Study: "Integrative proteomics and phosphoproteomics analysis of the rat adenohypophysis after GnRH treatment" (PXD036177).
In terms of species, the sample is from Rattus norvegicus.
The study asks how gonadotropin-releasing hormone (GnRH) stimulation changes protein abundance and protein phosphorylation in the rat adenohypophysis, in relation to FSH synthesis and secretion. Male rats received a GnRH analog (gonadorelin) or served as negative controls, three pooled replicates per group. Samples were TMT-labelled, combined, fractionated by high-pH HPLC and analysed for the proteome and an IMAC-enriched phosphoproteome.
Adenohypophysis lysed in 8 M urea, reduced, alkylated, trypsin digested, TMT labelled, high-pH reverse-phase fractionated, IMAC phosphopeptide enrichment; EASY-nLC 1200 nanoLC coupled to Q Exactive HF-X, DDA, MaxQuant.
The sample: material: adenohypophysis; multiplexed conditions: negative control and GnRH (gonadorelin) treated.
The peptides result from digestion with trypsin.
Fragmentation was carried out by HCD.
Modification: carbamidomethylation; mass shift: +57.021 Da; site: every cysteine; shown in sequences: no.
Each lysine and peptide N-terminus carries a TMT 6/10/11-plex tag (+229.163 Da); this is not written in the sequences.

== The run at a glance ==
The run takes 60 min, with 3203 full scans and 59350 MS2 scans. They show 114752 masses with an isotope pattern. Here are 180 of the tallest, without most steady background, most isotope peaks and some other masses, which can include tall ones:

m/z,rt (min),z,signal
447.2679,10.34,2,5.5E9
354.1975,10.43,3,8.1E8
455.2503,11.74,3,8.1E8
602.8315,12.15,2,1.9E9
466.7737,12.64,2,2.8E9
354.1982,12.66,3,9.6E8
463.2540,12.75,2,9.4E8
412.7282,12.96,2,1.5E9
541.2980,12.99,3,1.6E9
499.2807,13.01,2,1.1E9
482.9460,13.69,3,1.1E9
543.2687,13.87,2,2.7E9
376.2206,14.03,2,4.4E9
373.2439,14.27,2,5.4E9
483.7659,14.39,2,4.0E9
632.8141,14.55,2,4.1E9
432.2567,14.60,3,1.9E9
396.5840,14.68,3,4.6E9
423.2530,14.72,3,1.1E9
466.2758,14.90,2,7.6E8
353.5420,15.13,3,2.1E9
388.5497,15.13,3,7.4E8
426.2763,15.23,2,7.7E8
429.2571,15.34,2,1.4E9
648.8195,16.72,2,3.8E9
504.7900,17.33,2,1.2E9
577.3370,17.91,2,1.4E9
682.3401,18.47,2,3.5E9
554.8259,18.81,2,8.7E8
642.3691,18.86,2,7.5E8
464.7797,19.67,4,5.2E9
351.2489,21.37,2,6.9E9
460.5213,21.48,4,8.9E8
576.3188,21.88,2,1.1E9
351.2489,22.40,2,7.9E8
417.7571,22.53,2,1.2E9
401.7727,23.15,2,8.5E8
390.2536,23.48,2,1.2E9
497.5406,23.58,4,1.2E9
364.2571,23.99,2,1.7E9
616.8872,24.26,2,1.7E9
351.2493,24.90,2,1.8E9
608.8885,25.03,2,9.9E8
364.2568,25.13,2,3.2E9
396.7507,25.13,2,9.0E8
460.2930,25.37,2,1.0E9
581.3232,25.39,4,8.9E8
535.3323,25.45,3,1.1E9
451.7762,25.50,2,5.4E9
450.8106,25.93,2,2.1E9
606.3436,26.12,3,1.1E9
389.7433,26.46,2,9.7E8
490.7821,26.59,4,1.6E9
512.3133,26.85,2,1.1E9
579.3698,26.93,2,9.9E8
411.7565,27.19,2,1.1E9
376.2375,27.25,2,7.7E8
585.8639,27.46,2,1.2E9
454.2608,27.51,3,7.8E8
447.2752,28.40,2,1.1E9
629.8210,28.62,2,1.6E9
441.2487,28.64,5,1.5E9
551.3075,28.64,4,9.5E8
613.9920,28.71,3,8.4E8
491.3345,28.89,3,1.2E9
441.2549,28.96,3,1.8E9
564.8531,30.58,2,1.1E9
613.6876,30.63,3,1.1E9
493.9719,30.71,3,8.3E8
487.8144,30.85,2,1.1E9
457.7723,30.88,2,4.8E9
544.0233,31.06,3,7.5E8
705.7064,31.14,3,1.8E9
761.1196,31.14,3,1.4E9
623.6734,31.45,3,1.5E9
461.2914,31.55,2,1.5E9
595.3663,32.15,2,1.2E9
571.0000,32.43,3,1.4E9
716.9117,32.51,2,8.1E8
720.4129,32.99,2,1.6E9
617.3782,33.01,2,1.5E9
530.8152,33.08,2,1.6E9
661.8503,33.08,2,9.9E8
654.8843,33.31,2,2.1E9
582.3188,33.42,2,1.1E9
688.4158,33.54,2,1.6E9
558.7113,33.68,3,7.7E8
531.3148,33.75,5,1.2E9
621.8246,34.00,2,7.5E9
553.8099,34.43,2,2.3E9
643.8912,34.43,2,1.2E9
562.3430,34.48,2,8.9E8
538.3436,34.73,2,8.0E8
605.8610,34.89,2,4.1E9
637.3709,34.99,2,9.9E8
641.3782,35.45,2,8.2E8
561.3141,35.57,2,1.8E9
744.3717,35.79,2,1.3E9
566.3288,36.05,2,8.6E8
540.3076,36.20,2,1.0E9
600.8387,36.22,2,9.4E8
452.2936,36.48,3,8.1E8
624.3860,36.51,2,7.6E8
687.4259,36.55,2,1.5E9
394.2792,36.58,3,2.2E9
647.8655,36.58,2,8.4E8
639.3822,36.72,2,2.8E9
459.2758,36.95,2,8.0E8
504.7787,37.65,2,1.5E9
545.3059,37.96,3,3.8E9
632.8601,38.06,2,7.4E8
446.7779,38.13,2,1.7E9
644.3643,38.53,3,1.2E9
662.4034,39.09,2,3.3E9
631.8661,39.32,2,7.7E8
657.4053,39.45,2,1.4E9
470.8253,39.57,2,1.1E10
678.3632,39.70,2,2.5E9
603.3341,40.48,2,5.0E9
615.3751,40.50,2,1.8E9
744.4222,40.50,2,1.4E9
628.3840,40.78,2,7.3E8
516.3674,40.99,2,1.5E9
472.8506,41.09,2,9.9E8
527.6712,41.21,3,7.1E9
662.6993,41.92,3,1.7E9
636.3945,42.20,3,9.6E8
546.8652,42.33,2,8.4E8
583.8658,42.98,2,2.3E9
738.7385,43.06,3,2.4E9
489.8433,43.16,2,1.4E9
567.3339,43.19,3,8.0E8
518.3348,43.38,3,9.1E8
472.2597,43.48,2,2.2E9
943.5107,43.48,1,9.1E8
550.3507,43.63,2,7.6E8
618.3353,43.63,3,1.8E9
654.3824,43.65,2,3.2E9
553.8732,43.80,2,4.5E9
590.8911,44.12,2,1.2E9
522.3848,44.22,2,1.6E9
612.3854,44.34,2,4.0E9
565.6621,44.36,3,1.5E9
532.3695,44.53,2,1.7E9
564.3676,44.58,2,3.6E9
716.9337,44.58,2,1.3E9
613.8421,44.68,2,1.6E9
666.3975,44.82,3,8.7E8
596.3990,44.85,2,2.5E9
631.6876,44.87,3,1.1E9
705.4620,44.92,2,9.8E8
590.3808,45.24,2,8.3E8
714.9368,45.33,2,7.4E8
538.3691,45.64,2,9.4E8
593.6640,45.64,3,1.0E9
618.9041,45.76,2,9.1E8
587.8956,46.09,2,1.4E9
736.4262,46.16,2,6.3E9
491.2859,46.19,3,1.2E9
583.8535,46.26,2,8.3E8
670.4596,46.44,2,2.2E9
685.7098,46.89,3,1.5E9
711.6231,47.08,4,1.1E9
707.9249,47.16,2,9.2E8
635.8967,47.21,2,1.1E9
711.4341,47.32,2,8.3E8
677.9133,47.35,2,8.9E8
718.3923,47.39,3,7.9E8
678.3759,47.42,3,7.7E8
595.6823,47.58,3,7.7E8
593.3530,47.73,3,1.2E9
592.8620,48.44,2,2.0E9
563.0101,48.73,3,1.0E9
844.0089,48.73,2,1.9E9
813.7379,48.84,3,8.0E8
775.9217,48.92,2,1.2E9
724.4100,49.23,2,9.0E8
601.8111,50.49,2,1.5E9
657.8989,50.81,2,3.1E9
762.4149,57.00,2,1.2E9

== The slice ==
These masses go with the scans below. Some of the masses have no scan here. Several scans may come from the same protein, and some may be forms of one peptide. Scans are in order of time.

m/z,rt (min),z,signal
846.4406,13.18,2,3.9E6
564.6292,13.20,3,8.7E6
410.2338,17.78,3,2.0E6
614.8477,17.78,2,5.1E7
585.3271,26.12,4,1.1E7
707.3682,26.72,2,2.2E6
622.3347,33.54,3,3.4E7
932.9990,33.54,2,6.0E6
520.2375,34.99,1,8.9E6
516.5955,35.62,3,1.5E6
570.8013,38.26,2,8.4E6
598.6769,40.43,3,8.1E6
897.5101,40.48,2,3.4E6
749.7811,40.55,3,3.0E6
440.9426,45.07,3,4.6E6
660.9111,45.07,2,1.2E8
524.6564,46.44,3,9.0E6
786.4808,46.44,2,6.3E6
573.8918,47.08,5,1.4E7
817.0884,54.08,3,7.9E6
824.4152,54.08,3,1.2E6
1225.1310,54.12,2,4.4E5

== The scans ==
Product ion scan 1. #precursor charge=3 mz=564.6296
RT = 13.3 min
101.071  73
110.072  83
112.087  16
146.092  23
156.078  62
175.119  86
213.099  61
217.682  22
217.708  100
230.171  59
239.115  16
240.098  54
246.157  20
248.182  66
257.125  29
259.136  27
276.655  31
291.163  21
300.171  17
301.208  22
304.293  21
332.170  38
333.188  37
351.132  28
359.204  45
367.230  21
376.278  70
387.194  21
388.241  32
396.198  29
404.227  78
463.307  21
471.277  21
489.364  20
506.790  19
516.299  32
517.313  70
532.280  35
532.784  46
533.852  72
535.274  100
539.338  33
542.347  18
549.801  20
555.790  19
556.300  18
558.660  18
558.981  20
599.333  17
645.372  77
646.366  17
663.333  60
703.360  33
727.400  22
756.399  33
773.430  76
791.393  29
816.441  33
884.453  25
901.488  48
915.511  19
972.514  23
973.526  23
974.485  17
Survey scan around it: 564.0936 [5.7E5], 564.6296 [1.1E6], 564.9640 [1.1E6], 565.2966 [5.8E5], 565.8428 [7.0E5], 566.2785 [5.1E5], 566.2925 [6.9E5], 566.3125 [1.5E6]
Candidate: ASM(+15.99)QQQQQLASAR (prob. 99%)
Labelled peaks: 175.119 y1 +R, 246.157 y2 +A, 333.188 y3 +S, 404.227 y4 +A, 517.313 y5 +L, 645.372 y6 +Q, 773.430 y7 +Q, 901.488 y8 +Q, 301.208 b1 +A, 388.241 b2 +S, 535.274 b3 +M(+15.99), 663.333 b4 +Q, 791.393 b5 +Q, 387.194 y4-NH3, 756.399 y7-NH3, 884.453 y8-NH3, 471.277 b3-CH4SO, 599.333 b4-CH4SO, 727.400 b5-CH4SO, 101.071 imm. Q, 112.087 imm. R-NH3, 230.171 intact tag

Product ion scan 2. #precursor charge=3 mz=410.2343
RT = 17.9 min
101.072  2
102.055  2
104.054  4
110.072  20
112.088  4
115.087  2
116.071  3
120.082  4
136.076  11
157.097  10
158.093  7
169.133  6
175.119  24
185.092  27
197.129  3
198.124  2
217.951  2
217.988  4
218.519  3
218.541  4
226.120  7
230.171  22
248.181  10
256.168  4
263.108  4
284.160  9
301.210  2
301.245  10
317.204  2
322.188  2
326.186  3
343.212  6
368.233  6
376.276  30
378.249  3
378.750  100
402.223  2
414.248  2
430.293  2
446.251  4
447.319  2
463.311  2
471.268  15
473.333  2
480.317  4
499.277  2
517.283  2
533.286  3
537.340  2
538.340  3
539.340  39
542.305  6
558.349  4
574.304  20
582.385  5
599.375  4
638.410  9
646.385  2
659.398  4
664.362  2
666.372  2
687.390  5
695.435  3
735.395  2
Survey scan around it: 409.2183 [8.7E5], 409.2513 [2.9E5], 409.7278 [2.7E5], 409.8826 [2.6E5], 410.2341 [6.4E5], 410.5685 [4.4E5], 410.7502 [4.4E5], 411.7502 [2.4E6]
Candidate: SEAGLAGAPAR (prob. 99%)
Labelled peaks: 175.119 y1 +R, 343.212 y3 +PA, 414.248 y4 +A, 471.268 y5 +G, 542.305 y6 +A, 317.204 b1 +S, 446.251 b2 +E, 517.283 b3 +A, 574.304 b4 +G, 687.390 b5 +L, 158.093 y1-NH3, 326.186 y3-NH3, 499.277 b3-H2O, 659.398 a5, 102.055 imm. E, 112.088 imm. R-NH3, 230.171 intact tag

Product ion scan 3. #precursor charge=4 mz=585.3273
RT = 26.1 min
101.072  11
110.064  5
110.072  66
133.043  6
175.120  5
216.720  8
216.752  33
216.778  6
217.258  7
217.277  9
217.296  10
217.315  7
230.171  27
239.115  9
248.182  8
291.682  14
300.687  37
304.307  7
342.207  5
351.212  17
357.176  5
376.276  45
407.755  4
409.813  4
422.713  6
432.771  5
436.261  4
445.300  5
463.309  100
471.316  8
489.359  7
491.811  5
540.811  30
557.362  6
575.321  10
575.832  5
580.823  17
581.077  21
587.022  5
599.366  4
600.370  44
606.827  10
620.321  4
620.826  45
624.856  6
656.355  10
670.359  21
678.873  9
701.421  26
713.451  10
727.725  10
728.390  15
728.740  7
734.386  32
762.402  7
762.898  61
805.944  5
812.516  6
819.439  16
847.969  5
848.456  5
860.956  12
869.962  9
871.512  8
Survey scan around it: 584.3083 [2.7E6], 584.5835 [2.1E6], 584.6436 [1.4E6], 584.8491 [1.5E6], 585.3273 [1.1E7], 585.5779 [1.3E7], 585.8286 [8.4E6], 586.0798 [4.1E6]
Candidate: KYNTDCVQGLTHSK (prob. 99%)
Labelled peaks: 376.276 y1 +K, 463.309 y2 +S, 600.370 y3 +H, 300.687 y3 2+, 701.421 y4 +T, 351.212 y4 2+, 407.755 y5 2+ +L, 871.512 y6 +G, 436.261 y6 2+, 432.771 b3 2+ +KYN, 540.811 b5 2+ +TD, 620.826 b6 2+ +C, 670.359 b7 2+ +V, 734.386 b8 2+ +Q, 762.898 b9 2+ +G, 819.439 b10 2+ +L, 869.962 b11 2+ +T, 445.300 y2-H2O, 291.682 y3-H2O 2+, 342.207 y4-H2O 2+, 860.956 b11-H2O 2+, 580.823 precursor-H2O 4+, 581.077 precursor-NH3 4+, 239.115 internal TH, 101.072 imm. Q, 110.072 imm. H, 133.043 imm. C(cam), 230.171 intact tag

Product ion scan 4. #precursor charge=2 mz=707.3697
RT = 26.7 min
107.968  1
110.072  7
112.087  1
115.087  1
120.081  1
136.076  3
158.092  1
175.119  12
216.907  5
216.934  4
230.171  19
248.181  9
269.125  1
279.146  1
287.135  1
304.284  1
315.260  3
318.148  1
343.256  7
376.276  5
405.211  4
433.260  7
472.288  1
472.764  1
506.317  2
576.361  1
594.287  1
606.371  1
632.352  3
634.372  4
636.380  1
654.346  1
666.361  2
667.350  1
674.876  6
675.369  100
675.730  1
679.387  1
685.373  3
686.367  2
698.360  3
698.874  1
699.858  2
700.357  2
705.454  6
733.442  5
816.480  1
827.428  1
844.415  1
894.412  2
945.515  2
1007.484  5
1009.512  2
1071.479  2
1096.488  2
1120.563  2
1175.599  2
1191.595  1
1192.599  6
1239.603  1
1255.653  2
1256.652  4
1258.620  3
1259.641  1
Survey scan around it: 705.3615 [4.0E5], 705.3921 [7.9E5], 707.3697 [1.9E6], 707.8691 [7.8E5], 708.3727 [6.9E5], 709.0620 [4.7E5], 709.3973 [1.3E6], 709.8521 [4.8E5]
Candidate: LYQVM(+15.99)ETER (prob. 99%)
Labelled peaks: 175.119 y1 +R, 405.211 y3 +TE, 1071.479 y8, 343.256 b1 +L, 506.317 b2 +Y, 634.372 b3 +Q, 733.442 b4 +V, 1009.512 b6 +M(+15.99)E, 1239.603 b8 +TE, 158.092 y1-NH3, 287.135 y2-NH3, 844.415 y7-CH4SO, 1007.484 y8-CH4SO, 816.480 b5-CH4SO, 315.260 a1, 606.371 a3, 705.454 a4, 675.369 precursor-CH4SO 2+, 698.360 precursor-H2O 2+, 112.087 imm. R-NH3, 136.076 imm. Y, 230.171 intact tag

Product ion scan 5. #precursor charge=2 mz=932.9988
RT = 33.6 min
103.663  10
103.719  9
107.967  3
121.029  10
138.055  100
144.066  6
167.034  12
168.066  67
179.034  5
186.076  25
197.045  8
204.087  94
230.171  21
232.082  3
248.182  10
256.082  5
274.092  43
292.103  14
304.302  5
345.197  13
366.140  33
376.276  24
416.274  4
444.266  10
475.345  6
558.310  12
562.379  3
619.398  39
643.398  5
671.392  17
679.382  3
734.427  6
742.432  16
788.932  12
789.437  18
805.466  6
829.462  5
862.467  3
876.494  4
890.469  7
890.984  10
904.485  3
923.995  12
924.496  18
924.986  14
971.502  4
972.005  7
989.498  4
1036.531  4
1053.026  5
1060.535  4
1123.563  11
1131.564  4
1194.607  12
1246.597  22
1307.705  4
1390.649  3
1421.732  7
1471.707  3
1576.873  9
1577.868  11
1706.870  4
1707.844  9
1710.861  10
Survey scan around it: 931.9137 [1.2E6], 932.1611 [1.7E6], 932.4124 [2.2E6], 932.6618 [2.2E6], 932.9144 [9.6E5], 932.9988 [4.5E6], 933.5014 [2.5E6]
Candidate: DVNLASCAADGSVK (prob. 99%)
Labelled peaks: 376.276 y1 +K, 475.345 y2 +V, 562.379 y3 +S, 619.398 y4 +G, 734.427 y5 +D, 805.466 y6 +A, 876.494 y7 +A, 1036.531 y8 +C, 1123.563 y9 +S, 1194.607 y10 +A, 1421.732 y12 +NL, 345.197 b1 +D, 444.266 b2 +V, 558.310 b3 +N, 671.392 b4 +L, 742.432 b5 +A, 829.462 b6 +S, 989.498 b7 +C, 1060.535 b8 +A, 1131.564 b9 +A, 1246.597 b10 +D, 1390.649 b12 +GS, 1471.707 b13-H2O, 416.274 a2, 643.398 a4, 923.995 precursor-H2O 2+, 924.496 precursor-NH3 2+, 230.171 intact tag

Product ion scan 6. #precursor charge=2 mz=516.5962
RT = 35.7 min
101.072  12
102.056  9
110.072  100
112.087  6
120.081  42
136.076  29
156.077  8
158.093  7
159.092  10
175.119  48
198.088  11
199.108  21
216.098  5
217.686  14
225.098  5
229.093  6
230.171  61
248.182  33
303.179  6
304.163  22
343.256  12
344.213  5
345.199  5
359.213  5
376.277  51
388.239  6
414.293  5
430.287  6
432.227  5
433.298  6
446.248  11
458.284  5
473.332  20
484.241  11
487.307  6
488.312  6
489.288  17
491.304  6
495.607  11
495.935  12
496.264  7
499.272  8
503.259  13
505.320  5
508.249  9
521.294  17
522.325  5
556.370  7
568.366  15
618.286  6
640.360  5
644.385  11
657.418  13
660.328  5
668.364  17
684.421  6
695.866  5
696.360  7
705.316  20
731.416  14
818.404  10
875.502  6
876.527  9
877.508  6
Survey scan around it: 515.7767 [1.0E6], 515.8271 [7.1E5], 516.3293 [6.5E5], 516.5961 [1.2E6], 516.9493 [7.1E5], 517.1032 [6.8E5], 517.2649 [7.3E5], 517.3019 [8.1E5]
Candidate: no peptide assigned

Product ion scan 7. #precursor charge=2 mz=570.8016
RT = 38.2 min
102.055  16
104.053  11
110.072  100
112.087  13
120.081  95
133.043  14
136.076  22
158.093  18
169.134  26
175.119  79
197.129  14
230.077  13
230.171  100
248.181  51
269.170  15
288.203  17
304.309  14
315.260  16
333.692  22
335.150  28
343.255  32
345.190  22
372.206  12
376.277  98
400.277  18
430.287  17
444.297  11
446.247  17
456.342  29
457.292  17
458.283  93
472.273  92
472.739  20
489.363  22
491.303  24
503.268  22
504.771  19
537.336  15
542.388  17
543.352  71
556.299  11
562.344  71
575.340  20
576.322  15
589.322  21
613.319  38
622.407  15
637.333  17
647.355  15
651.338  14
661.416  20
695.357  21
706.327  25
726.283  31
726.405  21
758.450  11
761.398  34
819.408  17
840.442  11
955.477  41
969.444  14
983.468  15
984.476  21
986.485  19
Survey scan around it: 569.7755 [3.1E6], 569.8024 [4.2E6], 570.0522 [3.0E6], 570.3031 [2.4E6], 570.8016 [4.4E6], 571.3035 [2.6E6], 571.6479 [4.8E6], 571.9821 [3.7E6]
Candidate: DTMEFIR (prob. 95%)
Labelled peaks: 175.119 y1 +R, 288.203 y2 +I, 695.357 y5 +MEF, 446.247 b2 +DT, 706.327 b4 +ME, 158.093 y1-NH3, 102.055 imm. E, 104.053 imm. M, 112.087 imm. R-NH3, 120.081 imm. F, 230.171 intact tag

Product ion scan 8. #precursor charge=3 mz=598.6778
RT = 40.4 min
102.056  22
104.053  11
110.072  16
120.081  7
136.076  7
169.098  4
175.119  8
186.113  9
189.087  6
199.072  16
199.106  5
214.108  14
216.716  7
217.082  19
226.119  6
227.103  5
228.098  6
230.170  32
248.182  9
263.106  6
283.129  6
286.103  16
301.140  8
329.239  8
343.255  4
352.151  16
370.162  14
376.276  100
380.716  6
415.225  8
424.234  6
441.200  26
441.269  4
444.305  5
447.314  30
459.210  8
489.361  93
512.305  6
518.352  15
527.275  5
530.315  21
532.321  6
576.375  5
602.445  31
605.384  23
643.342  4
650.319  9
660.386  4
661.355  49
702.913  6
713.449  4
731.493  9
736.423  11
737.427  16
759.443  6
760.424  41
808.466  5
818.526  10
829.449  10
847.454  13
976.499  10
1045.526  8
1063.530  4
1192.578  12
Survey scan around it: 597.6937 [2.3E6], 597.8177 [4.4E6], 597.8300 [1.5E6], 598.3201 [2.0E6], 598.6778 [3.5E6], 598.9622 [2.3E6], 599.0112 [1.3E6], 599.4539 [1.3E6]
Candidate: QATMVSESEILK (prob. 99%)
Labelled peaks: 376.276 y1 +K, 489.361 y2 +L, 602.445 y3 +I, 731.493 y4 +E, 818.526 y5 +S, 530.315 b3 +QAT, 661.355 b4 +M, 760.424 b5 +V, 847.454 b6 +S, 976.499 b7 +E, 1063.530 b8 +S, 1192.578 b9 +E, 512.305 b3-H2O, 643.342 b4-H2O, 829.449 b6-H2O, 1045.526 b8-H2O, 189.087 internal SE-CO, 199.072 internal SE-H2O, 217.082 internal SE, 459.210 internal ESEI, 102.056 imm. E, 104.053 imm. M, 230.170 intact tag

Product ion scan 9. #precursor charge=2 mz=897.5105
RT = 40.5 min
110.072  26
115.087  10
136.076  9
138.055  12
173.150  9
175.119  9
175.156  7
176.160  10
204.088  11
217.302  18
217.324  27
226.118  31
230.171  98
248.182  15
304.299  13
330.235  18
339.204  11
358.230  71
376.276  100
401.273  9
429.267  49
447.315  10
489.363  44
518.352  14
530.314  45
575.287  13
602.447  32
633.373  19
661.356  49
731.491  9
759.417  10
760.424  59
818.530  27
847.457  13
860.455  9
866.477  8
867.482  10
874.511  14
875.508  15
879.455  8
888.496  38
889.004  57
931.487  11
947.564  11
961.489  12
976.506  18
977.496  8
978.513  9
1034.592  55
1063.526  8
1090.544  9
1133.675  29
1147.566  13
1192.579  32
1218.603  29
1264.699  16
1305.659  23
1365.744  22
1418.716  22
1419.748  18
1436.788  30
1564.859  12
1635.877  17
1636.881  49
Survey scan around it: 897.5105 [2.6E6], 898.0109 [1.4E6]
The same neutral mass as scan 8, at another charge and at about the same time. The peaks in common include that scan's b7, b8, b9, y1, y2, y3, y4 and y5.
Candidate: QATMVSESEILK (prob. 99%)
Labelled peaks: 376.276 y1 +K, 489.363 y2 +L, 602.447 y3 +I, 731.491 y4 +E, 818.530 y5 +S, 947.564 y6 +E, 1034.592 y7 +S, 1133.675 y8 +V, 1264.699 y9 +M, 1365.744 y10 +T, 1436.788 y11 +A, 358.230 b1 +Q, 429.267 b2 +A, 530.314 b3 +T, 661.356 b4 +M, 760.424 b5 +V, 847.457 b6 +S, 976.506 b7 +E, 1063.526 b8 +S, 1192.579 b9 +E, 1305.659 b10 +I, 1418.716 b11 +L, 1419.748 y11-NH3, 330.235 a1, 401.273 a2, 888.496 precursor-H2O 2+, 889.004 precursor-NH3 2+, 230.171 intact tag

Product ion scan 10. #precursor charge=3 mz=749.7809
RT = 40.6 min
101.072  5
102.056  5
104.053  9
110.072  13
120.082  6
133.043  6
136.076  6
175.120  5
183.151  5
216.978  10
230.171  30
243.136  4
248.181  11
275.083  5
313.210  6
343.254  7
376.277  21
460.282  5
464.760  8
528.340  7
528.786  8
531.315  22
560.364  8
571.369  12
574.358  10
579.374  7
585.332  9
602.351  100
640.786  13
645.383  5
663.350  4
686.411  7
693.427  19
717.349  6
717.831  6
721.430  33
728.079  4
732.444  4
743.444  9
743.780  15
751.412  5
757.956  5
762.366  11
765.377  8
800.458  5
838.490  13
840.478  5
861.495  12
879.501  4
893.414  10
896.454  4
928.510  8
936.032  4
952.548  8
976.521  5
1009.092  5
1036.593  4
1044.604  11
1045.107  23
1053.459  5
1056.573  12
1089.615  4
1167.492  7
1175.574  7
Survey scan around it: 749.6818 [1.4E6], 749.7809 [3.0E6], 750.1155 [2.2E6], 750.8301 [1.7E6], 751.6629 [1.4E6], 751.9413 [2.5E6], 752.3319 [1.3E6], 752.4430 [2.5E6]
Candidate: IIDKTQLDEENLK picked at isotope +1 (prob. 99%)
Labelled peaks: 376.277 y1 +K, 732.444 y4 +ENL, 861.495 y5 +E, 976.521 y6 +D, 1089.615 y7 +L, 838.490 y10 2+ +KTQ, 952.548 y12 2+ +ID, 343.254 b1 +I, 571.369 b3 +ID, 579.374 b6 2+ +KTQ, 693.427 b8 2+ +LD, 757.956 b9 2+ +E, 879.501 b11 2+ +EN, 936.032 b12 2+ +L, 743.444 precursor-H2O 3+, 743.780 precursor-NH3 3+, 101.072 imm. Q, 102.056 imm. E, 230.171 intact tag

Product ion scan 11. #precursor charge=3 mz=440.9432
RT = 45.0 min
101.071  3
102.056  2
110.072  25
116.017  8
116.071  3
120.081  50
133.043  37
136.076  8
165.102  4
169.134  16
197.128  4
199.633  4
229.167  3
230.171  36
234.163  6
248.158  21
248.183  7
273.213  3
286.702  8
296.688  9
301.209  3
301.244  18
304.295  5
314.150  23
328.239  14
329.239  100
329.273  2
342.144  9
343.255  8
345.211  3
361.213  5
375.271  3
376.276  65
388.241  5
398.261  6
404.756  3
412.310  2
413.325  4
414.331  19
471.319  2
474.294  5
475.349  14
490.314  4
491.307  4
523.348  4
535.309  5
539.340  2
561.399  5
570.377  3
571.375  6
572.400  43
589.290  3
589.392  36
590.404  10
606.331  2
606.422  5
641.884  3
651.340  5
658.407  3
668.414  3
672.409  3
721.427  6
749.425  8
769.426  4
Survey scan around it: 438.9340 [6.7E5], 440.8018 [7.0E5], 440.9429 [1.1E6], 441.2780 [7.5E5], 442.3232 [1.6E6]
Candidate: VLFCPVK (prob. 85%) / something unlisted (prob. 15%)
Labelled peaks: 376.276 y1 +K, 475.349 y2 +V, 572.400 y3 +P, 286.702 y3 2+, 329.239 b1 +V, 589.392 b3 +LF, 749.425 b4 +C, 571.375 b3-H2O, 301.244 a1, 414.331 a2, 561.399 a3, 721.427 a4, 169.134 internal PV-CO, 197.128 internal PV, 120.081 imm. F, 133.043 imm. C(cam), 230.171 intact tag

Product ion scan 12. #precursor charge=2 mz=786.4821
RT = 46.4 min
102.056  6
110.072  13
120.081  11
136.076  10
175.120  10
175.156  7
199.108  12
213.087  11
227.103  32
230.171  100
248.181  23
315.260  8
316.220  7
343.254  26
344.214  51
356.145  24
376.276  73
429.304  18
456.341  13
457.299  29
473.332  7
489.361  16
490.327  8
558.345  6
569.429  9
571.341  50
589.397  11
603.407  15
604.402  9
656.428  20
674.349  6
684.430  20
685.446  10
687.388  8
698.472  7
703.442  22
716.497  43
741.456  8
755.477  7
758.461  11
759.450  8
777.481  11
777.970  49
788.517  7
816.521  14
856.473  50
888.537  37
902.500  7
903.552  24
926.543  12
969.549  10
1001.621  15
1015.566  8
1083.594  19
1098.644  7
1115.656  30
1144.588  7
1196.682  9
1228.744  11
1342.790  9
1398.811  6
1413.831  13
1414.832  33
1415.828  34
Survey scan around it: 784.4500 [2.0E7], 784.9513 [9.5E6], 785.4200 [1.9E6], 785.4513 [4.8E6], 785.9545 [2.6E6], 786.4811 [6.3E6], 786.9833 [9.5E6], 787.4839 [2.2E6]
Candidate: NINIGDLNIK (prob. 99%)
Labelled peaks: 376.276 y1 +K, 489.361 y2 +I, 603.407 y3 +N, 716.497 y4 +L, 888.537 y6 +GD, 1001.621 y7 +I, 1115.656 y8 +N, 558.345 y8 2+, 1228.744 y9 +I, 344.214 b1 +N, 457.299 b2 +I, 571.341 b3 +N, 684.430 b4 +I, 741.456 b5 +G, 856.473 b6 +D, 969.549 b7 +L, 1083.594 b8 +N, 1196.682 b9 +I, 698.472 y4-H2O, 1098.644 y8-NH3, 316.220 a1, 429.304 a2, 656.428 a4, 777.481 precursor-H2O 2+, 777.970 precursor-NH3 2+, 230.171 intact tag

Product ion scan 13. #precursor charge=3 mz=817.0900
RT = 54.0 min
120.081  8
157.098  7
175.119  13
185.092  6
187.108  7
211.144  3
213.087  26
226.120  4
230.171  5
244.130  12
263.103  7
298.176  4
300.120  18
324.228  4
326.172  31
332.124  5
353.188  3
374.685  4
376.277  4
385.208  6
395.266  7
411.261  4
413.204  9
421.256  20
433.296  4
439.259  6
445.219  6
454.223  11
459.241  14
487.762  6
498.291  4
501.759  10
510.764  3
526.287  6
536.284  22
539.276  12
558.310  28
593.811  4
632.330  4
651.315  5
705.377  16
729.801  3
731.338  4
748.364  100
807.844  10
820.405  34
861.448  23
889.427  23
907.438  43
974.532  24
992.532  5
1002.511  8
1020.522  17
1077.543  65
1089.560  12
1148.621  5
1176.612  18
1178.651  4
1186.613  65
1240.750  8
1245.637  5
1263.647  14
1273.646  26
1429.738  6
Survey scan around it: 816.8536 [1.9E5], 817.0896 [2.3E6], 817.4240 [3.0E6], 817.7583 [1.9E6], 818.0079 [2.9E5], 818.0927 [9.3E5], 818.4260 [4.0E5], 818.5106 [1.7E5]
Candidate: NDVFDSLGVSPDLLPDDFVR (prob. 99%)
Labelled peaks: 175.119 y1 +R, 421.256 y3 +FV, 536.284 y4 +D, 651.315 y5 +D, 748.364 y6 +P, 374.685 y6 2+, 861.448 y7 +L, 974.532 y8 +L, 1089.560 y9 +D, 1186.613 y10 +P, 593.811 y10 2+, 1273.646 y11 +S, 1429.738 y13 +GV, 459.241 b2 +ND, 558.310 b3 +V, 705.377 b4 +F, 820.405 b5 +D, 907.438 b6 +S, 1020.522 b7 +L, 1077.543 b8 +G, 1176.612 b9 +V, 1263.647 b10 +S, 731.338 y6-NH3, 889.427 b6-H2O, 1002.511 b7-H2O, 1245.637 b10-H2O, 992.532 a7, 1148.621 a9, 157.098 internal GV, 185.092 internal SP, 187.108 internal VS, 211.144 internal LP, 213.087 internal PD, 226.120 internal GVS-H2O, 244.130 internal GVS, 263.103 internal FD, 300.120 internal SPD, 324.228 internal LLP, 326.172 internal PDL, 413.204 internal SPDL, 439.259 internal PDLL, 120.081 imm. F, 230.171 intact tag

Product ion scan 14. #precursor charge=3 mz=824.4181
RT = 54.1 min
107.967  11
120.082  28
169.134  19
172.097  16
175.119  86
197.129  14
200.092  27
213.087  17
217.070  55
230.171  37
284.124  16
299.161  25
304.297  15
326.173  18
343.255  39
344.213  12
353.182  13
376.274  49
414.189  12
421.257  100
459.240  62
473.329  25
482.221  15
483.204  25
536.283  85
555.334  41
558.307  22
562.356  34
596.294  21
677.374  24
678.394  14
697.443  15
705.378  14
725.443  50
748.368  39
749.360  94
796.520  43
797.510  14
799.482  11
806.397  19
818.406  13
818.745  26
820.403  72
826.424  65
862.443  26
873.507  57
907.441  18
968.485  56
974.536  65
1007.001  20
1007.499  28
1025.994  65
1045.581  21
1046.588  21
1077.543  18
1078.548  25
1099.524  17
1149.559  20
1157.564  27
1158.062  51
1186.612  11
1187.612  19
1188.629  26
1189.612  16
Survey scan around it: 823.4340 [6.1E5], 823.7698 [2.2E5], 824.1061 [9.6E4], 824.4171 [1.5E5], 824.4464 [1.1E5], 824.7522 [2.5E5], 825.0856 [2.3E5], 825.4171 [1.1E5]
Relative to scan 13, the neutral mass is about 21.98 Da heavier. The peaks in common include scan 13's b5, b6, b8, y1, y3, y4, y6 and y8.
Candidate: NDVFDSLGVSPDLLPDDFVR + a sodium ion in place of a proton (+21.982 Da) (site open) (prob. 90%)
Labelled peaks: 175.119 y1 +R, 421.257 y3 +FV, 536.283 y4 +D, 748.368 y6 +PD, 974.536 y8 +LL, 826.424 y15 2+, 1007.001 y18 2+ +VFD, 344.213 b1 +N, 459.240 b2 +D, 558.307 b3 +V, 705.378 b4 +F, 820.403 b5 +D, 907.441 b6 +S, 1077.543 b8 +LG, 818.406 precursor-H2O 3+, 818.745 precursor-NH3 3+, 326.173 internal LPD, 120.082 imm. F, 230.171 intact tag, 1007.499 y18 2+ isotope

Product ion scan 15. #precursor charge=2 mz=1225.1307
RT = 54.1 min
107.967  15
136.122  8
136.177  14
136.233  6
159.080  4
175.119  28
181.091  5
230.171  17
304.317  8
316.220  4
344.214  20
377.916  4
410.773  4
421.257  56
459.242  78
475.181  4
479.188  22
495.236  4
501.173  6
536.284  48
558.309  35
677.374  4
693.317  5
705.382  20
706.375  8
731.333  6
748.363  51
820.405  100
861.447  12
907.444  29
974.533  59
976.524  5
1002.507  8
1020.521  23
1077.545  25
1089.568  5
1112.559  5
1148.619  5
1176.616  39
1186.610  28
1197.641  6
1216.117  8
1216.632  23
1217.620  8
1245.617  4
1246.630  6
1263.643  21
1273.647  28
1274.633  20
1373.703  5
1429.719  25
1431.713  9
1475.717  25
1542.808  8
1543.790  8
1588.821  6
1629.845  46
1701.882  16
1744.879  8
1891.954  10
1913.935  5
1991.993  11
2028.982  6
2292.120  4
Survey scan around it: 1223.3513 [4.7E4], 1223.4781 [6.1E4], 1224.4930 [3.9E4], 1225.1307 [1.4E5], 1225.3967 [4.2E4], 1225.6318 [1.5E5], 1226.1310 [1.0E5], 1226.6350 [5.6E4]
Same neutral mass as scan 13, in a different charge state and at about the same time. The peaks in common include that scan's y4, y6, y7, y8, y9, y10, y11 and y13.
Candidate: NDVFDSLGVSPDLLPDDFVR (prob. 99%)
Labelled peaks: 175.119 y1 +R, 421.257 y3 +FV, 536.284 y4 +D, 748.363 y6 +PD, 861.447 y7 +L, 974.533 y8 +L, 1089.568 y9 +D, 1186.610 y10 +P, 1273.647 y11 +S, 1429.719 y13 +GV, 1542.808 y14 +L, 1629.845 y15 +S, 1744.879 y16 +D, 1891.954 y17 +F, 344.214 b1 +N, 459.242 b2 +D, 558.309 b3 +V, 705.382 b4 +F, 820.405 b5 +D, 907.444 b6 +S, 1020.521 b7 +L, 1077.545 b8 +G, 1176.616 b9 +V, 1263.643 b10 +S, 1475.717 b12 +PD, 1588.821 b13 +L, 1701.882 b14 +L, 2028.982 b17 +PDD, 731.333 y6-NH3, 706.375 y13-H2O 2+, 1002.507 b7-H2O, 1245.617 b10-H2O, 1246.630 b10-NH3, 316.220 a1, 1148.619 a9, 1216.117 precursor-H2O 2+, 1216.632 precursor-NH3 2+, 475.181 internal PDDF, 230.171 intact tag

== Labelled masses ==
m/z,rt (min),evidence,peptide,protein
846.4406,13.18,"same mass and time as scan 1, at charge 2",ASM(+15.99)QQQQQLASAR,Chtop
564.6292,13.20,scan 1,ASM(+15.99)QQQQQLASAR,Chtop
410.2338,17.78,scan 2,SEAGLAGAPAR,Ap3s1
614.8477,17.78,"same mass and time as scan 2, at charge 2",SEAGLAGAPAR,Ap3s1
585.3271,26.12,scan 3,KYNTDCVQGLTHSK,Atp1a3
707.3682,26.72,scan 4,LYQVM(+15.99)ETER,Sik3
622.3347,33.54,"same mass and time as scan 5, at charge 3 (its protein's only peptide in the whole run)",DVNLASCAADGSVK,Prpf4 (rests on one peptide)
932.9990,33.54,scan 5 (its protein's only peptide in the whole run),DVNLASCAADGSVK,Prpf4 (rests on one peptide)
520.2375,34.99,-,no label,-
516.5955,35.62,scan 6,no label,-
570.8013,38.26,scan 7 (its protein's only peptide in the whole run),DTMEFIR,Ccp110 (rests on one peptide)
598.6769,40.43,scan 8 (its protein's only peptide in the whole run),QATMVSESEILK,Fam120b (rests on one peptide)
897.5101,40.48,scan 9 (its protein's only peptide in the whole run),QATMVSESEILK,Fam120b (rests on one peptide)
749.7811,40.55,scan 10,IIDKTQLDEENLK picked at isotope +1,Sik3
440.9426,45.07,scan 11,VLFCPVK,Sae1
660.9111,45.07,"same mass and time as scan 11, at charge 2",VLFCPVK,Sae1
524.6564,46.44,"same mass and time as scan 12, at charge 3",NINIGDLNIK,Ap3s2
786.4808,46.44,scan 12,NINIGDLNIK,Ap3s2
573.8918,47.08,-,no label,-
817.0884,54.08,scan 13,NDVFDSLGVSPDLLPDDFVR,Sae1
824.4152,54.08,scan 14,"NDVFDSLGVSPDLLPDDFVR plus a sodium ion in place of a proton (+21.982 Da), site not determined",Sae1
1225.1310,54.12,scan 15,NDVFDSLGVSPDLLPDDFVR,Sae1

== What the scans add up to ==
- Scans 4 and 10: 2 peptides of Serine/threonine-protein kinase SIK3 (Sik3, M0RD40). These scans cover residues 96-108 and 128-136 of its 1369 residues.
- Scans 11, 13, 14 and 15: 2 peptides of SUMO-activating enzyme subunit 1 (Sae1, Q6AXQ0). These scans cover residues 214-220 and 277-296 of its 349 residues.